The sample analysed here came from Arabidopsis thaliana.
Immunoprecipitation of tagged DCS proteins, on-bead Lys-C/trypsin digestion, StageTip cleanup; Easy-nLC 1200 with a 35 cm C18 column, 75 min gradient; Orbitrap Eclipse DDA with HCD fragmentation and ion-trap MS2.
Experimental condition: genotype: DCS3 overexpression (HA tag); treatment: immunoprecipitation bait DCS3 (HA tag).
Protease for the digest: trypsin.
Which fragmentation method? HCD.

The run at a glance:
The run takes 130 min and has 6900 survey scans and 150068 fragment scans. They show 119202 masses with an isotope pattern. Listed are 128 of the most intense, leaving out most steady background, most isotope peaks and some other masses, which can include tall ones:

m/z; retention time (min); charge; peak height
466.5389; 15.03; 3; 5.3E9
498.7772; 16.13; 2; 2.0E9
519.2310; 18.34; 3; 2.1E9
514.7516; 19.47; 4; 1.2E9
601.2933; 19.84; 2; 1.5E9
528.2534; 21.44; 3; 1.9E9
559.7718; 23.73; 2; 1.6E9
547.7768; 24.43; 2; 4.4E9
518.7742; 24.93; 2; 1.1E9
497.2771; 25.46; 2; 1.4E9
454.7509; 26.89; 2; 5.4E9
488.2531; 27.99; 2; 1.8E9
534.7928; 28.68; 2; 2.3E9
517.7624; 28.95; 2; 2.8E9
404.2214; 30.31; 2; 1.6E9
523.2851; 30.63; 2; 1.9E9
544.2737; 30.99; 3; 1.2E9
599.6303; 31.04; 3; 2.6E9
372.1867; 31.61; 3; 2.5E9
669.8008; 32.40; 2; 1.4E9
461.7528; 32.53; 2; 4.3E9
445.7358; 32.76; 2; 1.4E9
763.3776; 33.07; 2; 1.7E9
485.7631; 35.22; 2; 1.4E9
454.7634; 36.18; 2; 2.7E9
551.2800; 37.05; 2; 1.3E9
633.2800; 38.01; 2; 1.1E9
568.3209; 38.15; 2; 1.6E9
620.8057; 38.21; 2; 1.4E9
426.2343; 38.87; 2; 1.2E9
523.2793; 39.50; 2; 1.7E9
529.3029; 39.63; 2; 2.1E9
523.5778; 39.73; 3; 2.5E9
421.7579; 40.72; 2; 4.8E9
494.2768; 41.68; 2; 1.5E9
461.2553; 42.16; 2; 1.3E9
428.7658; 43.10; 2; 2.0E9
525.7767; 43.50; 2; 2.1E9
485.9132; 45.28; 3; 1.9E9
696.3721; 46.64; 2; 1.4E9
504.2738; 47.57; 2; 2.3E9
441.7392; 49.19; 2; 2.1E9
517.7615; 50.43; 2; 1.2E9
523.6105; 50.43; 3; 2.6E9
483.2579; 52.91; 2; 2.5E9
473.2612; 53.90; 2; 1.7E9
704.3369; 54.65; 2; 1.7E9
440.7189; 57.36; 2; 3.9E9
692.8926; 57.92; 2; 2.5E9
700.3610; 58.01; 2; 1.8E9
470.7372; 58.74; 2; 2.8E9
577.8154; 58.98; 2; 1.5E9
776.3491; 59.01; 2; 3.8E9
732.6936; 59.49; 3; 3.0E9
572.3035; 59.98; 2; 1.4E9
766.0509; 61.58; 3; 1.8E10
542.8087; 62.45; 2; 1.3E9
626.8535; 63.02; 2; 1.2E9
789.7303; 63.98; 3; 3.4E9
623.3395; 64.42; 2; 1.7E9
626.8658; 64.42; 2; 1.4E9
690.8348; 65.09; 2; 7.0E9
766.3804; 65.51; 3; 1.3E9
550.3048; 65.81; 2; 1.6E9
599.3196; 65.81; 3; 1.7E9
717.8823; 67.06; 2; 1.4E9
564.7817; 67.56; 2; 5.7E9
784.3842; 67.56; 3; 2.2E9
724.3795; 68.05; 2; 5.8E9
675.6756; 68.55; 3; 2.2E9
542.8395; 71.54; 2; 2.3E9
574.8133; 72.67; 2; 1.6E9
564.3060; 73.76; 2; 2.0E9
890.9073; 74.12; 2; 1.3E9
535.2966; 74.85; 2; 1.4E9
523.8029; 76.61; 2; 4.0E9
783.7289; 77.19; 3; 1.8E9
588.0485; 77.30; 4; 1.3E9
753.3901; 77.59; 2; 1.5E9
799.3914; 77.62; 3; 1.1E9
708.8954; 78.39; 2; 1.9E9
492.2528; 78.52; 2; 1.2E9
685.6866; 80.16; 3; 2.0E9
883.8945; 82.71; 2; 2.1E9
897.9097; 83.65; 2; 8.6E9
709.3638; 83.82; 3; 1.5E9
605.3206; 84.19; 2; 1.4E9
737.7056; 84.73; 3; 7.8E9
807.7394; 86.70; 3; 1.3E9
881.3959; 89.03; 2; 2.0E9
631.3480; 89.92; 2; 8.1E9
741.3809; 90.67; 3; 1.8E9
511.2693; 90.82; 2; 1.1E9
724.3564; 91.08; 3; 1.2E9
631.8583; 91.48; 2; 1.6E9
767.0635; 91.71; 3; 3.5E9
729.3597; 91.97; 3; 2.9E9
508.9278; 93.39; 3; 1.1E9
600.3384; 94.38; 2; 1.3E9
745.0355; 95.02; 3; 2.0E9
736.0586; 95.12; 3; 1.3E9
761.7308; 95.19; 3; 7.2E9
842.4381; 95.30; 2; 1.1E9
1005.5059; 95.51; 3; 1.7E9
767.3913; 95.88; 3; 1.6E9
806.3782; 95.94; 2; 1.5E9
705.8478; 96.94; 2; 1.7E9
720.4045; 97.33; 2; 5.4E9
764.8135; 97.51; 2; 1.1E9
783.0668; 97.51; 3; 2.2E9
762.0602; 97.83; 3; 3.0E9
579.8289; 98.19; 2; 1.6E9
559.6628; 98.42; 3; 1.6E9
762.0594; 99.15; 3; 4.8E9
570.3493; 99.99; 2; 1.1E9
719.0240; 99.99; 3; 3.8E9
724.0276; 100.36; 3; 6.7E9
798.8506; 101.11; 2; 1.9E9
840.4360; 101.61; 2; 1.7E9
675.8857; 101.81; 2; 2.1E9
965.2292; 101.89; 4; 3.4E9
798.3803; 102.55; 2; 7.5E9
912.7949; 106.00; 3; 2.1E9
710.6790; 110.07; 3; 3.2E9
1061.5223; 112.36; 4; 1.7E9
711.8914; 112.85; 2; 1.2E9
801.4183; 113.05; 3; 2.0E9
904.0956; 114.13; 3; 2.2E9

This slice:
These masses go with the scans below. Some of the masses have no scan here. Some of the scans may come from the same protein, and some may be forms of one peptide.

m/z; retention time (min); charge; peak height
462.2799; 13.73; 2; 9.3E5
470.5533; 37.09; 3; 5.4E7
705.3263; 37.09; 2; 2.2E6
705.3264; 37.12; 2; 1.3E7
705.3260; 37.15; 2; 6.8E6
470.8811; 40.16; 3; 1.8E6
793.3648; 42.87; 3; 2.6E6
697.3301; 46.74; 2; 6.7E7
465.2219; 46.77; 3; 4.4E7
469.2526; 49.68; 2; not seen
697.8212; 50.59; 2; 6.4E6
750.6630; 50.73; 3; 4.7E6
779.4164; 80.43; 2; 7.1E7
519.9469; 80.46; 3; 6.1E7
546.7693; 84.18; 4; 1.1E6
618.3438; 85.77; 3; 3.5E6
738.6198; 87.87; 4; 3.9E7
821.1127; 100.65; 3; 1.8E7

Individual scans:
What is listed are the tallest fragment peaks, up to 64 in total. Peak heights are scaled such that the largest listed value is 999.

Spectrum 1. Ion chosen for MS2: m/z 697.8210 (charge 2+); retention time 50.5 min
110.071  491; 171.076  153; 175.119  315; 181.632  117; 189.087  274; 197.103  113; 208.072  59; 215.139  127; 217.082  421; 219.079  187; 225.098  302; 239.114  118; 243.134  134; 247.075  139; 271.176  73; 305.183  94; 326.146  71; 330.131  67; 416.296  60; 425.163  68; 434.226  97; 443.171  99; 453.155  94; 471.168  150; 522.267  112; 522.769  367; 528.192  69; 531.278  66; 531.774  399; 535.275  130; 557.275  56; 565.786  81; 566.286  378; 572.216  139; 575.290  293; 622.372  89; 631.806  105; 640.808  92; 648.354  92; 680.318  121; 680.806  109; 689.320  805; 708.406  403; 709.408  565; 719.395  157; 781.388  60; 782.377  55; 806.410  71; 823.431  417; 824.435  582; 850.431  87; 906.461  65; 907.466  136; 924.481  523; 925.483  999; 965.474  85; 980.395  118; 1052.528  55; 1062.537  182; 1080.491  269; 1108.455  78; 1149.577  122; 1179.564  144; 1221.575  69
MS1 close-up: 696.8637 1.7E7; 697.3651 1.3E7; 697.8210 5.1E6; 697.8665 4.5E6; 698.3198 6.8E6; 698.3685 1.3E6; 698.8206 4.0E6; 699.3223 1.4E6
Interpretation: DMSHTN[Deamidated]SYGLIR (confident, 99%)
From: Pre-mRNA-processing-splicing factor 8A (PRP8A, Q9SSD2)
Labelled peaks: 110.071 H immonium, 175.119 y1, 219.079 a2, 247.075 b2, 271.176 y2-NH3, 326.146 SHT internal, 443.171 a4, 453.155 b4-H2O, 471.168 b4, 522.267 y9-H2O++, 522.769 y9-NH3++, 531.278 y9++, 565.786 y10-H2O++, 572.216 b5, 631.806 y11-NH3++, 689.320 precursor-NH3++, 708.406 y6, 806.410 y7-NH3, 823.431 y7, 906.461 y8-H2O, 907.466 y8-NH3, 924.481 y8

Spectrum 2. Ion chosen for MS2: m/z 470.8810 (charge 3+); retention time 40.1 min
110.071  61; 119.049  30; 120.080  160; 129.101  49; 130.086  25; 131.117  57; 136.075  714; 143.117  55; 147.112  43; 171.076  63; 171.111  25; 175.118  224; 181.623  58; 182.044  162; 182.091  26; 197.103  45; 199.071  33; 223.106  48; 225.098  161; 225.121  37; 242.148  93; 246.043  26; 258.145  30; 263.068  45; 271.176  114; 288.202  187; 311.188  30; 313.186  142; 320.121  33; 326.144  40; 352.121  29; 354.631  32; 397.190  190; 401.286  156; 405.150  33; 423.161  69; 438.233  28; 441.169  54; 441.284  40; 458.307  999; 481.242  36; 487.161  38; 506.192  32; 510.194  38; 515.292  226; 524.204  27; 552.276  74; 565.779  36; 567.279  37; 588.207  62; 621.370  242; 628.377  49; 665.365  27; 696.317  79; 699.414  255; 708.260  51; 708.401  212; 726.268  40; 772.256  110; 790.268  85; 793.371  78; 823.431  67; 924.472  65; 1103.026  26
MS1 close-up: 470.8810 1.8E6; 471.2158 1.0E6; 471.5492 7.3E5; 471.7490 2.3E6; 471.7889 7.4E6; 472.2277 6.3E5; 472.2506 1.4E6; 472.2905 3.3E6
Against scan 1, this peptide measures about 15.99 Da heavier. The peaks in common include scan 1's y1, y6, y7 and y8. Moved by the same mass: that scan's b2 to 263.068, b4 to 487.161, b5 to 588.207.
Interpretation: DM[Oxidation]SHTN[Deamidated]SYGLIR (confident, 99%)
From: Pre-mRNA-processing-splicing factor 8A (PRP8A, Q9SSD2)
Labelled peaks: 110.071 H immonium, 136.075 Y immonium, 143.117 GL-CO internal, 171.111 GL internal, 175.118 y1, 197.103 SH-CO internal, 199.071 b2-CH4SO, 225.098 SH internal, 263.068 b2, 271.176 y2-NH3, 288.202 y2, 311.188 y5++, 326.144 SHT internal, 352.121 b6++, 401.286 y3, 423.161 b4-CH4SO, 441.169 SHTN[Deamidated] internal, 441.284 y4-NH3, 458.307 y4, 487.161 b4, 565.779 y10-H2O++, 588.207 b5, 621.370 y5, 708.401 y6, 726.268 b7-CH4SO, 772.256 b7-H2O, 790.268 b7, 823.431 y7, 924.472 y8

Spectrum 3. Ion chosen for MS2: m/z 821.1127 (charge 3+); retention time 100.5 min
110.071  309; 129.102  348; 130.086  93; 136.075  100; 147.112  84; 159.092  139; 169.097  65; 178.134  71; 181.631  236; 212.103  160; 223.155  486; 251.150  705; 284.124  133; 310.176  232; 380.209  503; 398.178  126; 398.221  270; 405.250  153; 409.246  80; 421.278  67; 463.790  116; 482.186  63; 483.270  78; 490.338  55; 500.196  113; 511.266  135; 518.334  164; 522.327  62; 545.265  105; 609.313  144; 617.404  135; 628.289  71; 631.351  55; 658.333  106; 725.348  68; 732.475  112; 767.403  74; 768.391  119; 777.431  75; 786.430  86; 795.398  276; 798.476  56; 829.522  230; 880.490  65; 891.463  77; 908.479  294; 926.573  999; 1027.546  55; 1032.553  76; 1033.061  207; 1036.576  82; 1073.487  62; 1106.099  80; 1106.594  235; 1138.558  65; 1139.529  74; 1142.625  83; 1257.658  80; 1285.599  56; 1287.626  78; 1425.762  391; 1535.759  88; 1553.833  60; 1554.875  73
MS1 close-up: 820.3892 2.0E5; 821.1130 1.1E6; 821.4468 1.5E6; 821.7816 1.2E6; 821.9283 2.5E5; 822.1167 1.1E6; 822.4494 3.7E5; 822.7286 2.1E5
Interpretation: HLFPNWIKPADSEPPPLLVYK (confident, 99%)
From: Pre-mRNA-processing-splicing factor 8A (PRP8A, Q9SSD2) (or a close relative)
Labelled peaks: 110.071 H immonium, 129.102 y1-H2O, 130.086 y1-NH3, 136.075 Y immonium, 147.112 y1, 159.092 W immonium, 169.097 PA internal, 212.103 PN internal, 223.155 a2, 251.150 b2, 284.124 PAD internal, 310.176 y2, 380.209 b3-H2O, 398.221 b3, 405.250 PPPL internal, 409.246 y3, 421.278 PPLL internal, 463.790 y8++, 500.196 PADSE internal, 511.266 PNWI internal, 518.334 PPPLL internal, 522.327 y4, 609.313 b5, 617.404 PPPLLV internal, 732.475 y6, 767.403 a6, 768.391 b13++, 777.431 y14++, 795.398 b6, 829.522 y7, 891.463 b7-NH3, 908.479 b7, 926.573 y8, 1032.553 y18++, 1036.576 b8, 1106.099 y19++, 1142.625 y10, 1257.658 y11, 1425.762 y13, 1535.759 b13, 1553.833 y14

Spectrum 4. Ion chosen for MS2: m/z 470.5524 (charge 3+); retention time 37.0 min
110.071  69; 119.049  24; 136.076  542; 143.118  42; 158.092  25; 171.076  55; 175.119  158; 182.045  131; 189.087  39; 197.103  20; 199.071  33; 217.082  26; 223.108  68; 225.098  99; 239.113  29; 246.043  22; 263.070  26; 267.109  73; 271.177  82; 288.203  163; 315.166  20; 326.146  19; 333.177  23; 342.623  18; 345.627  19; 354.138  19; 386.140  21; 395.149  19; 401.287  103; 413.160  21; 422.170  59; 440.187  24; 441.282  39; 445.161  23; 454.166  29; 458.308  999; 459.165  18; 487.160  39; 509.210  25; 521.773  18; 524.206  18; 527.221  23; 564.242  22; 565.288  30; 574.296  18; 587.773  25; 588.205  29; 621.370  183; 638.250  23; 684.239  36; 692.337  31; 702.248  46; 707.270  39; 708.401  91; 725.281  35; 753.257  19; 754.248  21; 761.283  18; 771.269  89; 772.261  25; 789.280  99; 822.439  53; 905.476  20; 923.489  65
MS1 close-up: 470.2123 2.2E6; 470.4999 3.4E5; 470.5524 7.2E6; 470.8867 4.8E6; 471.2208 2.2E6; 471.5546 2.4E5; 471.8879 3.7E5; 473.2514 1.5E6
Against scan 2, this peptide measures about 0.99 Da lighter. Shared peaks include scan 2's b4, b5, y1, y2, y3, y4, y5 and y6. Shifted by that mass: scan 2's b7 to 789.280, y7 to 822.439, y8 to 923.489.
Interpretation: DM[Oxidation]SHTNSYGLIR (confident, 99%)
From: Pre-mRNA-processing-splicing factor 8A (PRP8A, Q9SSD2)
Labelled peaks: 110.071 H immonium, 136.076 Y immonium, 158.092 y1-NH3, 175.119 y1, 197.103 SH-CO internal, 199.071 b2-CH4SO, 225.098 SH internal, 239.113 HT internal, 263.070 b2, 271.177 y2-NH3, 288.203 y2, 326.146 SHT internal, 342.623 b6-H2O++, 386.140 b7-H2O++, 395.149 b7++, 401.287 y3, 440.187 SHTN internal, 441.282 y4-NH3, 458.308 y4, 459.165 a4, 487.160 b4, 521.773 y9-H2O++, 524.206 b5-CH4SO, 565.288 y10-H2O++, 574.296 y10++, 588.205 b5, 621.370 y5, 638.250 b6-CH4SO, 684.239 b6-H2O, 702.248 b6, 708.401 y6, 725.281 b7-CH4SO, 761.283 a7, 771.269 b7-H2O, 772.261 b7-NH3, 789.280 b7, 822.439 y7, 905.476 y8-H2O, 923.489 y8

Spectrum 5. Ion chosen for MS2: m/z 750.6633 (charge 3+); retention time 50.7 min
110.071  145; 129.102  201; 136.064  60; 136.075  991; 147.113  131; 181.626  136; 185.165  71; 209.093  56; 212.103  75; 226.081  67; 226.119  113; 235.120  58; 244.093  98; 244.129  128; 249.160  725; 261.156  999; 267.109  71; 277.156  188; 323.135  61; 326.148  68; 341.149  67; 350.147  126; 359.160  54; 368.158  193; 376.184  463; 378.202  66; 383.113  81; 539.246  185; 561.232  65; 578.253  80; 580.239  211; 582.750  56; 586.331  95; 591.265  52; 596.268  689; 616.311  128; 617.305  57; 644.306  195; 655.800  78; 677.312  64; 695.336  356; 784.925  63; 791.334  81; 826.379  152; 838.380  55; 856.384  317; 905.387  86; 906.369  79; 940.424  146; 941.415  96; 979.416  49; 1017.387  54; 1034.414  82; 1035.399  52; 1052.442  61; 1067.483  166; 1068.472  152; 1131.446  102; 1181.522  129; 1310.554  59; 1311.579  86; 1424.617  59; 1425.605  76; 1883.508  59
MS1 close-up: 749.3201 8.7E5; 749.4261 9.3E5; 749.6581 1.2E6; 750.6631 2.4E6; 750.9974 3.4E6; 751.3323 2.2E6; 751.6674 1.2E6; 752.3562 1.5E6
Interpretation: YLTEHPDPNNENMVGYN[Deamidated]NK (fairly confident, 95%)
From: Pre-mRNA-processing-splicing factor 8A (PRP8A, Q9SSD2)
Labelled peaks: 110.071 H immonium, 129.102 y1-H2O, 136.075 Y immonium, 147.113 y1, 212.103 PN internal, 226.081 NE-H2O internal, 235.120 HP internal, 244.093 NE internal, 244.129 y2-NH3, 249.160 a2, 261.156 y2, 267.109 EH internal, 277.156 b2, 326.148 PNN internal, 350.147 HPD internal, 359.160 y3-NH3, 368.158 TEH internal, 376.184 y3, 378.202 b3, 539.246 y4, 582.750 b10-NH3++, 591.265 b10++, 596.268 y5, 616.311 a5, 644.306 b5, 695.336 y6, 826.379 y7, 838.380 b7-H2O, 856.384 b7, 940.424 y8, 1052.442 b18++, 1067.483 b9, 1181.522 b10, 1310.554 b11, 1424.617 b12

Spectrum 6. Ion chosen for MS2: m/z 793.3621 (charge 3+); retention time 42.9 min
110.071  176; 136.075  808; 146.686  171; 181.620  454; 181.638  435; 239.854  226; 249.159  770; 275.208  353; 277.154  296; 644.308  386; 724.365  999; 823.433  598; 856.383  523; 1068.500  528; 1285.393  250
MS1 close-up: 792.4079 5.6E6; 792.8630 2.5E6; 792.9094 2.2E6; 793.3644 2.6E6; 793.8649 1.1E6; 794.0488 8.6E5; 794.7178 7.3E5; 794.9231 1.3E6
Against scan 5, the neutral mass is about 128.10 Da heavier. Recurring here: scan 5's b2, b5 and b7. Moved by the same mass: that scan's y1 to 275.208 (y2 here), y5 to 724.365 (y6 here), y6 to 823.433 (y7 here), y8 to 1068.500 (y9 here).
Interpretation: YLTEHPDPNNENMVGYNN[Deamidated]KK (leaning, 80%); alternatively YLTEHPDPNNENMVGYN[Deamidated]NKK (doubtful, 5%)
These differ only in where the modification sits.
From: Pre-mRNA-processing-splicing factor 8A (PRP8A, Q9SSD2)
Labelled peaks under the best match: 110.071 H immonium, 136.075 Y immonium, 249.159 a2, 275.208 y2, 277.154 b2, 644.308 b5, 724.365 y6, 823.433 y7, 856.383 b7, 1068.500 y9

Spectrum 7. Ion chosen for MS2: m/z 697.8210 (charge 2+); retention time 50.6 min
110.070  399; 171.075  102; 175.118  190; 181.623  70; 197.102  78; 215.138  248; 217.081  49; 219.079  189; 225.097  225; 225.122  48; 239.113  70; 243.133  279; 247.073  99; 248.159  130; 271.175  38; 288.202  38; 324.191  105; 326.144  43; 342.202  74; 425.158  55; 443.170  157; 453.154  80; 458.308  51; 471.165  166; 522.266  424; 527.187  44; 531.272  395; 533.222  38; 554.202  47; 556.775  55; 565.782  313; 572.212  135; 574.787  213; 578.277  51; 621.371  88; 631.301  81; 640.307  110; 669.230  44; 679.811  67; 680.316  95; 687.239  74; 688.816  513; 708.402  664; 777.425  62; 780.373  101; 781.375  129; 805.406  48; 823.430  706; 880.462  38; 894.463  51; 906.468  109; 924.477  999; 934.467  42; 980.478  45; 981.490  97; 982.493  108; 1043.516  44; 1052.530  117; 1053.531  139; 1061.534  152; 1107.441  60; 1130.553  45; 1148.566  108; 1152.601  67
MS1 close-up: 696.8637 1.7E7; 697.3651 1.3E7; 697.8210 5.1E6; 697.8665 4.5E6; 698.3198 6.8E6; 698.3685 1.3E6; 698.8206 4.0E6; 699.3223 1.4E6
The same precursor as scan 1 and at about the same time. Recurring here: that scan's b2, b4, b5, y1, y6, y7, y8 and y9++.
Interpretation: DMSHTN[Deamidated]SYGLIR (confident, 99%)
From: Pre-mRNA-processing-splicing factor 8A (PRP8A, Q9SSD2)
Labelled peaks: 110.070 H immonium, 175.118 y1, 197.102 SH-CO internal, 217.081 TN[Deamidated] internal, 219.079 a2, 225.097 SH internal, 239.113 HT internal, 247.073 b2, 271.175 y2-NH3, 288.202 y2, 326.144 SHT internal, 443.170 a4, 453.154 b4-H2O, 458.308 y4, 471.165 b4, 522.266 y9-H2O++, 531.272 y9++, 554.202 b5-H2O, 565.782 y10-H2O++, 572.212 b5, 574.787 y10++, 621.371 y5, 631.301 y11-H2O++, 640.307 y11++, 669.230 b6-H2O, 687.239 b6, 688.816 precursor-H2O++, 708.402 y6, 823.430 y7, 906.468 y8-H2O, 924.477 y8, 1043.516 y9-H2O, 1061.534 y9, 1107.441 b10, 1130.553 y10-H2O, 1148.566 y10

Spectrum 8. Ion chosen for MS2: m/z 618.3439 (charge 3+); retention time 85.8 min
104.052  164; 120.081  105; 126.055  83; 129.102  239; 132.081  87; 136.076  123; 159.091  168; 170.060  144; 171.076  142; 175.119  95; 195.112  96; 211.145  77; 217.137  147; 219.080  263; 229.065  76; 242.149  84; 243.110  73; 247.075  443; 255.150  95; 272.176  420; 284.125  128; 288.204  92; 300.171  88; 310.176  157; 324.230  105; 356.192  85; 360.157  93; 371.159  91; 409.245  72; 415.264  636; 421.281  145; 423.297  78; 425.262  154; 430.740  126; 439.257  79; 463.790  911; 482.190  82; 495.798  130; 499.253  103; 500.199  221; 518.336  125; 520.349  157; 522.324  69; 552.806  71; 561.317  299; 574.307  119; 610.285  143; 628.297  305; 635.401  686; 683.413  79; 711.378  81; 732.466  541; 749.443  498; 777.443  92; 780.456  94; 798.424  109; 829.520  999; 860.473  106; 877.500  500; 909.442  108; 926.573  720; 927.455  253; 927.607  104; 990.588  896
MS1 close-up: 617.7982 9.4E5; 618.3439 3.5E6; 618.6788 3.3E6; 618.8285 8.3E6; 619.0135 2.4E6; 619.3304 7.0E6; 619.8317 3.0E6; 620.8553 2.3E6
Relative to scan 3, this peptide measures about 608.31 Da lighter. Recurring here: that scan's y2, y3, y4, y6, y7, y8, y8++ and y14++. Moved by the same mass: that scan's b7 to 300.171 (b2 here), b13 to 927.455 (b8 here).
Interpretation: WIKPADSEPPPLLVYK (confident, 99%)
From: Pre-mRNA-processing-splicing factor 8A (PRP8A, Q9SSD2) (or a close relative)
Labelled peaks: 129.102 y1-H2O, 136.076 Y immonium, 159.091 W immonium, 195.112 PP internal, 211.145 PL internal, 272.176 a2, 284.125 PAD internal, 300.171 b2, 310.176 y2, 324.230 PLL internal, 356.192 b6++, 371.159 PADS internal, 409.245 y3, 415.264 y7++, 421.281 PPLL internal, 423.297 PLLV internal, 463.790 y8++, 500.199 PADSE internal, 518.336 PPPLL internal, 520.349 PPLLV internal, 522.324 y4, 683.413 PPLLVY internal, 711.378 b6, 732.466 y6, 777.443 y14++, 798.424 b7, 829.520 y7, 909.442 b8-H2O, 926.573 y8, 927.455 b8

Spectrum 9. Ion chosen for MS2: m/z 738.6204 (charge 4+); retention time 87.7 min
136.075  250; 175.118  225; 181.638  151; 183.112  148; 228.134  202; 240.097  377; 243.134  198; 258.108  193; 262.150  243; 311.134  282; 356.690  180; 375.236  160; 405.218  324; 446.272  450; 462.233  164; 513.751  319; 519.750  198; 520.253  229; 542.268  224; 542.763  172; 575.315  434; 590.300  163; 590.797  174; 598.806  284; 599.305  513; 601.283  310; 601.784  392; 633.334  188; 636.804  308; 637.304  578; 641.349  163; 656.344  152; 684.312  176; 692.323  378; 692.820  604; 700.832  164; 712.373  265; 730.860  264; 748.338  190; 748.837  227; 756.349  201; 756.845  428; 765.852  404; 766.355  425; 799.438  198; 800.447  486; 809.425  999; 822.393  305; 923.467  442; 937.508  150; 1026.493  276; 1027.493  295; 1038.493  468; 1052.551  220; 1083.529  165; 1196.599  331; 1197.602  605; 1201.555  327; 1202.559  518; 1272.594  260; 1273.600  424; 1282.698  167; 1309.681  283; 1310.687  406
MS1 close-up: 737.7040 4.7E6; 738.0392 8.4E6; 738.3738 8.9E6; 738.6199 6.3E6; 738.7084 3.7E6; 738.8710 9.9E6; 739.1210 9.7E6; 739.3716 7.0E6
Interpretation: LNQQQREELGLIEQAYDNPHEALSR (confident, 99%)
From: Pre-mRNA-processing-splicing factor 8A (PRP8A, Q9SSD2)
Labelled peaks: 136.075 Y immonium, 175.118 y1, 228.134 b2, 240.097 EQ-H2O internal, 243.134 EL internal, 258.108 EQ internal, 262.150 y2, 356.690 y6++, 375.236 y3, 405.218 y7++, 446.272 y4, 462.233 y8++, 513.751 b8++, 519.750 y9++, 520.253 y9++ isotope, 542.268 QQRE internal, 575.315 y5, 598.806 b10++, 601.283 y10++, 601.784 y10++ isotope, 636.804 y11++, 692.323 y12-NH3++, 692.820 y12-NH3++ isotope, 700.832 y12++, 712.373 y6, 756.349 y13-H2O++, 756.845 y13-NH3++, 809.425 y7, 923.467 y8, 1026.493 b8, 1027.493 b8 isotope, 1038.493 y9, 1083.529 y19-H2O++, 1196.599 b10, 1201.555 y10, 1272.594 y11, 1309.681 b11, 1310.687 b11 isotope

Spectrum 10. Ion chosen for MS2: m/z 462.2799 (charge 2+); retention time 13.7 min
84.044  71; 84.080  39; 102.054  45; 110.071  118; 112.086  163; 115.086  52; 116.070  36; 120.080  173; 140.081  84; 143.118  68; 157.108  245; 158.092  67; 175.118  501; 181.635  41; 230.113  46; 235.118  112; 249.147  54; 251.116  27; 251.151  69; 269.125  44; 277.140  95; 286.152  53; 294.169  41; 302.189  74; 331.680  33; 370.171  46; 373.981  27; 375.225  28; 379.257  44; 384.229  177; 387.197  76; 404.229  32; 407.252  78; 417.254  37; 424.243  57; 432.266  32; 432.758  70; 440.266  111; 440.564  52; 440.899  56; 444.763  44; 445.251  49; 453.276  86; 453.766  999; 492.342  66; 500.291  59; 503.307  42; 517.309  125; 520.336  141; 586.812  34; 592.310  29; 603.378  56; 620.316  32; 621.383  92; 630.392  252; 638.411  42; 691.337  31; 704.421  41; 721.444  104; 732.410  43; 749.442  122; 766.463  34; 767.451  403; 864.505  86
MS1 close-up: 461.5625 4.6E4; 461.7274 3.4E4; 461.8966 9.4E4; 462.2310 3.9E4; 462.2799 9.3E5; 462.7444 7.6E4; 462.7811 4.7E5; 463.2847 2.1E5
Interpretation: RHLLTQR (confident, 99%)
From: Pre-mRNA-processing-splicing factor 8A (PRP8A, Q9SSD2)
Labelled peaks: 84.044 Q-NH3 immonium, 110.071 H immonium, 112.086 R-NH3 immonium, 157.108 y1-H2O, 158.092 y1-NH3, 175.118 y1, 230.113 TQ internal, 251.151 HL internal, 277.140 b2-NH3, 286.152 y2-NH3, 294.169 b2, 302.189 b5-H2O++, 375.225 b6++, 379.257 a3, 384.229 y6++, 387.197 y3-NH3, 404.229 y3, 407.252 b3, 453.276 precursor-H2O++, 453.766 precursor-NH3++, 492.342 a4, 503.307 b4-NH3, 517.309 y4, 520.336 b4, 603.378 b5-H2O, 621.383 b5, 630.392 y5, 721.444 a6, 732.410 b6-NH3, 749.442 b6, 767.451 y6

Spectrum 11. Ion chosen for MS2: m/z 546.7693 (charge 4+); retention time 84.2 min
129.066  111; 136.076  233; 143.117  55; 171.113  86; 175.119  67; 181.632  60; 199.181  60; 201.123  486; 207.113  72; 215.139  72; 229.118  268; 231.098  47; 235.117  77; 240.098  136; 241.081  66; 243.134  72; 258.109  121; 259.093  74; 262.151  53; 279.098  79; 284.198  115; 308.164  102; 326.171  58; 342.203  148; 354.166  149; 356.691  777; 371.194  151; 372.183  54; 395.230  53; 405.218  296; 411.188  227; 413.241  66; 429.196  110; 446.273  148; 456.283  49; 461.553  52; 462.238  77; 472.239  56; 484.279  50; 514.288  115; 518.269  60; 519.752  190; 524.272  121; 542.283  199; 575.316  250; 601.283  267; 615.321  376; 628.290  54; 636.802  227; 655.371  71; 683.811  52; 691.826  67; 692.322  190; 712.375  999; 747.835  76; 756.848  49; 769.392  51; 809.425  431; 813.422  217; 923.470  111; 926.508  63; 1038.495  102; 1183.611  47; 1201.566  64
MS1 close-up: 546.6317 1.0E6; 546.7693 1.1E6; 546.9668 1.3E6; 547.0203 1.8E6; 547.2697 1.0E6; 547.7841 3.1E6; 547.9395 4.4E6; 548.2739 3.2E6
Against scan 9, the neutral mass is about 767.40 Da lighter. The peaks in common include scan 9's y7++, y8, y8++, y9, y9++, y10, y10++ and y11++. Moved by the same mass: scan 9's b8 to 259.093 (b2 here), b10 to 429.196 (b4 here), b11 to 542.283 (b5 here).
Interpretation: EELGLIEQAYDNPHEALSR (confident, 99%)
From: Pre-mRNA-processing-splicing factor 8A (PRP8A, Q9SSD2)
Labelled peaks: 136.076 Y immonium, 143.117 LG-CO internal, 171.113 LG internal, 175.119 y1, 201.123 LS internal, 215.139 EL-CO internal, 231.098 a2, 235.117 PH internal, 240.098 EQ-H2O internal, 241.081 b2-H2O, 243.134 EL internal, 258.109 EQ internal, 259.093 b2, 262.151 y2, 279.098 YD internal, 284.198 LGL internal, 354.166 b3-H2O, 356.691 y6++, 371.194 IEQ internal, 405.218 y7++, 411.188 b4-H2O, 413.241 ELGL internal, 429.196 b4, 446.273 y4, 462.238 y8++, 484.279 LIEQ internal, 514.288 a5, 519.752 y9++, 524.272 b5-H2O, 542.283 b5, 575.316 y5, 601.283 y10++, 628.290 y11-NH3++, 636.802 y11++, 655.371 b6, 691.826 y12-H2O++, 692.322 y12-NH3++, 712.375 y6, 809.425 y7, 923.470 y8, 1038.495 y9, 1201.566 y10
Apparently also in the isolation window: DIILGAEITPPSQQR (3+), giving 229.118 b2, 342.203 b3, 518.269 y4, 615.321 y5, 813.422 y7, 926.508 y8, 1183.611 y11

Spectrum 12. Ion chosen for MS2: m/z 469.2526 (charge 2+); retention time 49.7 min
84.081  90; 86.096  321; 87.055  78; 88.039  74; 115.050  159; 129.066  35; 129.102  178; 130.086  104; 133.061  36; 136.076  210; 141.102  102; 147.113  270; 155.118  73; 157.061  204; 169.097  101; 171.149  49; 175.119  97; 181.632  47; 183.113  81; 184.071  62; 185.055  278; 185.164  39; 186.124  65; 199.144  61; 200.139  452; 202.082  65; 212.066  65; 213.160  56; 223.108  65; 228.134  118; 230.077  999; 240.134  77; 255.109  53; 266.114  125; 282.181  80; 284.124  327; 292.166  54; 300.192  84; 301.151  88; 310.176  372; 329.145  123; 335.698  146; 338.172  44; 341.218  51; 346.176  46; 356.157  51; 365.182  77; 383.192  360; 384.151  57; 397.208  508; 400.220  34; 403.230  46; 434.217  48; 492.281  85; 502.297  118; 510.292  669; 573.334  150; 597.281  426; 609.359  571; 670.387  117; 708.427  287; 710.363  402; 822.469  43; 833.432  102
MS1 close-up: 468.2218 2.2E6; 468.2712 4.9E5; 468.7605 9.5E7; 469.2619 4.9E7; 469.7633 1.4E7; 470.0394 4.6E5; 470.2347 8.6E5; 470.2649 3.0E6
Interpretation: N[Deamidated]NVVLSYK (tentative, 60%); alternatively NN[Deamidated]VVLSYK (doubtful, 35%)
These differ only in where the modification sits.
From: Pre-mRNA-processing-splicing factor 8A (PRP8A, Q9SSD2) (or a close relative)
Labelled peaks under the best match: 84.081 K-NH3 immonium, 86.096 L/I immonium, 87.055 N immonium, 88.039 a1, 129.102 y1-H2O, 130.086 y1-NH3, 136.076 Y immonium, 147.113 y1, 171.149 VV-CO internal, 185.164 VL-CO internal, 199.144 VV internal, 202.082 a2, 212.066 b2-H2O, 213.160 VL internal, 230.077 b2, 282.181 VLS-H2O internal, 292.166 y2-H2O, 300.192 VLS internal, 301.151 a3, 310.176 y2, 329.145 b3, 397.208 y3, 403.230 y7-NH3++, 492.281 y4-H2O, 510.292 y4, 609.359 y5, 708.427 y6, 822.469 y7

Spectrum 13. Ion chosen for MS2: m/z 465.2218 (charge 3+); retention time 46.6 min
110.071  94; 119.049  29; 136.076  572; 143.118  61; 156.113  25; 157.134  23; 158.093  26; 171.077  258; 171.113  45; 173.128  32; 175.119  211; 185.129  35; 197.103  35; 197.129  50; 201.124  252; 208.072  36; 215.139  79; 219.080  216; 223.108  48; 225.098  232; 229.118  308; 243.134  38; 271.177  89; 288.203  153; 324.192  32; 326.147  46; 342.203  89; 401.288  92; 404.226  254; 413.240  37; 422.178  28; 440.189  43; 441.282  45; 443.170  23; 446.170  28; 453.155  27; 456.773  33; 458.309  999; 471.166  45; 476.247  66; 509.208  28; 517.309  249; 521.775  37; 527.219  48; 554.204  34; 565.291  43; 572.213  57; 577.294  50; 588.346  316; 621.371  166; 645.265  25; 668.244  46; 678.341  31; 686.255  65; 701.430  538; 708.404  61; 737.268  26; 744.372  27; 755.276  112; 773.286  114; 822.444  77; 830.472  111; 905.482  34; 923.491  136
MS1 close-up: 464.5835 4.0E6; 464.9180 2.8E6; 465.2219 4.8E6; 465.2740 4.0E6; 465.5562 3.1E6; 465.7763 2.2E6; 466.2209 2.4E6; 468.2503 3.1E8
Compared with scan 1, this peptide measures about 0.98 Da lighter. The peaks in common include that scan's b4, b5, y1 and y6. Shifted by that mass: scan 1's y7 to 822.444, y8 to 923.491.
Interpretation: DMSHTNSYGLIR (confident, 99%)
From: Pre-mRNA-processing-splicing factor 8A (PRP8A, Q9SSD2)
Labelled peaks: 110.071 H immonium, 136.076 Y immonium, 143.118 GL-CO internal, 158.093 y1-NH3, 171.113 GL internal, 175.119 y1, 197.103 SH-CO internal, 219.080 a2, 225.098 SH internal, 271.177 y2-NH3, 288.203 y2, 326.147 SHT internal, 401.288 y3, 440.189 SHTN internal, 441.282 y4-NH3, 443.170 a4, 453.155 b4-H2O, 458.309 y4, 471.166 b4, 521.775 y9-H2O++, 554.204 b5-H2O, 565.291 y10-H2O++, 572.213 b5, 621.371 y5, 668.244 b6-H2O, 686.255 b6, 708.404 y6, 755.276 b7-H2O, 773.286 b7, 822.444 y7, 905.482 y8-H2O, 923.491 y8

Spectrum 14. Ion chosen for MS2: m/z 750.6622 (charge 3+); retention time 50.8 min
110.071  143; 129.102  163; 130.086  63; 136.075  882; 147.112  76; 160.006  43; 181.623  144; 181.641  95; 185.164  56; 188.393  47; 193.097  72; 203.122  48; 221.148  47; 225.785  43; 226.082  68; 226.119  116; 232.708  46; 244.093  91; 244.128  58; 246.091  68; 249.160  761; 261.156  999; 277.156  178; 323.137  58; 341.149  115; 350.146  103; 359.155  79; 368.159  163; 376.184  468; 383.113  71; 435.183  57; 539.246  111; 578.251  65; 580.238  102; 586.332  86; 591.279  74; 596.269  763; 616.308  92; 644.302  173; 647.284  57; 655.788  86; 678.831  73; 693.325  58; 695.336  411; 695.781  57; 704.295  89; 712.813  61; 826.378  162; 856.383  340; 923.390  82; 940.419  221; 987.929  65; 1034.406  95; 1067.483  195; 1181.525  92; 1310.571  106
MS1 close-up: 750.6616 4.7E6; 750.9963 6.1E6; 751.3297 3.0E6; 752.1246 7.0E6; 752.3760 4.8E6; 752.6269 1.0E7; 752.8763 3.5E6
The same precursor as scan 5 and at about the same time. Shared peaks include scan 5's y1, y2, y3, y4, y5, y6, y7 and y8.
Interpretation: YLTEHPDPNNENMVGYN[Deamidated]NK (fairly confident, 95%)
From: Pre-mRNA-processing-splicing factor 8A (PRP8A, Q9SSD2)
Labelled peaks: 110.071 H immonium, 129.102 y1-H2O, 130.086 y1-NH3, 136.075 Y immonium, 147.112 y1, 226.082 NE-H2O internal, 244.093 NE internal, 244.128 y2-NH3, 246.091 NM internal, 249.160 a2, 261.156 y2, 277.156 b2, 350.146 HPD internal, 359.155 y3-NH3, 368.159 TEH internal, 376.184 y3, 539.246 y4, 596.269 y5, 616.308 a5, 644.302 b5, 655.788 b11++, 695.336 y6, 704.295 b12-NH3++, 712.813 b12++, 826.378 y7, 856.383 b7, 923.390 y8-NH3, 940.419 y8, 1067.483 b9, 1181.525 b10, 1310.571 b11

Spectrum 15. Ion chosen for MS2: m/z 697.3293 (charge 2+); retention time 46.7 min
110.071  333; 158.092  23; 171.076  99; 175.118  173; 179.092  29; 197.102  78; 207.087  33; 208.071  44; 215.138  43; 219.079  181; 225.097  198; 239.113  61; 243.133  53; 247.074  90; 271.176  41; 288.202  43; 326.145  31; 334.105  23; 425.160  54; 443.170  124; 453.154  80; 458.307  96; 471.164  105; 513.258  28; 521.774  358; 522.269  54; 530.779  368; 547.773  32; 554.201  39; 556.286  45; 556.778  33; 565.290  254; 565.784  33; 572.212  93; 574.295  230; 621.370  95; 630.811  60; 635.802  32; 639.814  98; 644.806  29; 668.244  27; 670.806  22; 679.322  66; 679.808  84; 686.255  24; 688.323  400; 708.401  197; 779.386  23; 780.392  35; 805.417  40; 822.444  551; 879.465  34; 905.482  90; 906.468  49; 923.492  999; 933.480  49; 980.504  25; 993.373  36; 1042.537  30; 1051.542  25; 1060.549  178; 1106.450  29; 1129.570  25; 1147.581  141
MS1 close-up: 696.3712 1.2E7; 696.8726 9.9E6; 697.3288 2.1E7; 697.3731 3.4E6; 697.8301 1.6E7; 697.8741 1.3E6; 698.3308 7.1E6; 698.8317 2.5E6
Same neutral mass as scan 13, at another charge and at about the same time. Shared peaks include that scan's b6, y1, y2, y4, y5, y6, y7 and y8.
Interpretation: DMSHTNSYGLIR (confident, 99%)
From: Pre-mRNA-processing-splicing factor 8A (PRP8A, Q9SSD2)
Labelled peaks: 110.071 H immonium, 158.092 y1-NH3, 175.118 y1, 197.102 SH-CO internal, 207.087 SH-H2O internal, 219.079 a2, 225.097 SH internal, 239.113 HT internal, 247.074 b2, 271.176 y2-NH3, 288.202 y2, 326.145 SHT internal, 334.105 b3, 443.170 a4, 453.154 b4-H2O, 458.307 y4, 471.164 b4, 521.774 y9-H2O++, 522.269 y9-NH3++, 530.779 y9++, 554.201 b5-H2O, 565.290 y10-H2O++, 565.784 y10-NH3++, 572.212 b5, 574.295 y10++, 621.370 y5, 630.811 y11-H2O++, 639.814 y11++, 668.244 b6-H2O, 686.255 b6, 688.323 precursor-H2O++, 708.401 y6, 805.417 y7-NH3, 822.444 y7, 905.482 y8-H2O, 906.468 y8-NH3, 923.492 y8, 993.373 b9, 1042.537 y9-H2O, 1060.549 y9, 1106.450 b10, 1129.570 y10-H2O, 1147.581 y10

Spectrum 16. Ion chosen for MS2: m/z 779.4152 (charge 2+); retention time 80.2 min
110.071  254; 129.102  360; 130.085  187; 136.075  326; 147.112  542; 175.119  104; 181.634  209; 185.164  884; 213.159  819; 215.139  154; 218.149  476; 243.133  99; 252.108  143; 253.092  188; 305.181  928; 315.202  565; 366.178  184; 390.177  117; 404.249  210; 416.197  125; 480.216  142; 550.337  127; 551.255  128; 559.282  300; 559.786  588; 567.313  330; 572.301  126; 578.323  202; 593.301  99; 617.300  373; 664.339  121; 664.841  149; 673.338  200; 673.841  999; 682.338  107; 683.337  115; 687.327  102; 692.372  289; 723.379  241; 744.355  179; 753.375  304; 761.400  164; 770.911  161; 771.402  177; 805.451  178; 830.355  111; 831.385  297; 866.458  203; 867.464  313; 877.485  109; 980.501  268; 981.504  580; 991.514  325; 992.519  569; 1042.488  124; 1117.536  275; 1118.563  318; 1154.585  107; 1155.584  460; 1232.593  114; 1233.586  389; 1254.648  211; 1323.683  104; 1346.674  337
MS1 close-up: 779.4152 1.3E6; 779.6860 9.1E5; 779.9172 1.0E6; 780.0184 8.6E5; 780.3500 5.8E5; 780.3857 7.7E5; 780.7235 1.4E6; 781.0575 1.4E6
Interpretation: LVLDHNIADYVSAK (confident, 99%)
From: Pre-mRNA-processing-splicing factor 8A (PRP8A, Q9SSD2)
Labelled peaks: 110.071 H immonium, 129.102 y1-H2O, 130.085 y1-NH3, 136.075 Y immonium, 147.112 y1, 185.164 a2, 213.159 b2, 218.149 y2, 252.108 HN internal, 253.092 DH internal, 305.181 y3, 366.178 LDH internal, 404.249 y4, 480.216 LDHN internal, 550.337 a5, 559.282 y10++, 567.313 y5, 578.323 b5, 673.338 y12++, 682.338 y6, 692.372 b6, 753.375 y7, 805.451 b7, 866.458 y8, 980.501 y9, 991.514 b9, 1154.585 b10, 1232.593 y11

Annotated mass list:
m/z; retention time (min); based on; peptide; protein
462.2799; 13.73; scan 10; RHLLTQR; PRP8A
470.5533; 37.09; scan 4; DM[Oxidation]SHTNSYGLIR; PRP8A
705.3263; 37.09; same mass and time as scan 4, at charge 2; DM[Oxidation]SHTNSYGLIR; PRP8A
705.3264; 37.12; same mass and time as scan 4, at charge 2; DM[Oxidation]SHTNSYGLIR; PRP8A
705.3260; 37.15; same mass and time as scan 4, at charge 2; DM[Oxidation]SHTNSYGLIR; PRP8A
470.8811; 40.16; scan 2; DM[Oxidation]SHTN[Deamidated]SYGLIR; PRP8A
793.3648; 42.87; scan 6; YLTEHPDPNNENMVGYNN[Deamidated]KK (site uncertain); PRP8A
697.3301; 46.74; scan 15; DMSHTNSYGLIR; PRP8A
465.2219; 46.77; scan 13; DMSHTNSYGLIR; PRP8A
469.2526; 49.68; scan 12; N[Deamidated]NVVLSYK (site uncertain); PRP8A (or a close relative)
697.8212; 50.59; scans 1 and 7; DMSHTN[Deamidated]SYGLIR; PRP8A
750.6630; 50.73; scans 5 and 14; YLTEHPDPNNENMVGYN[Deamidated]NK; PRP8A
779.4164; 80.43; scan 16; LVLDHNIADYVSAK; PRP8A
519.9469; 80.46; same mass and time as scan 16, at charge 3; LVLDHNIADYVSAK; PRP8A
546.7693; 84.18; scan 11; EELGLIEQAYDNPHEALSR; PRP8A
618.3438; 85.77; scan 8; WIKPADSEPPPLLVYK; PRP8A (or a close relative)
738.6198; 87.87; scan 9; LNQQQREELGLIEQAYDNPHEALSR; PRP8A
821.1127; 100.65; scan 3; HLFPNWIKPADSEPPPLLVYK; PRP8A (or a close relative)

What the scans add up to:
- Scans 1, 2, 3, 4, 5, 6, 7, 8, 9, 10, 11, 12, 13, 14, 15 and 16: 10 peptides of Pre-mRNA-processing-splicing factor 8A (PRP8A, Q9SSD2). These scans cover residues 879-903, 906-912, 957-977, 1022-1055 and 1136-1155 of its 2359 residues. 3 of the peptides could also come from a close relative.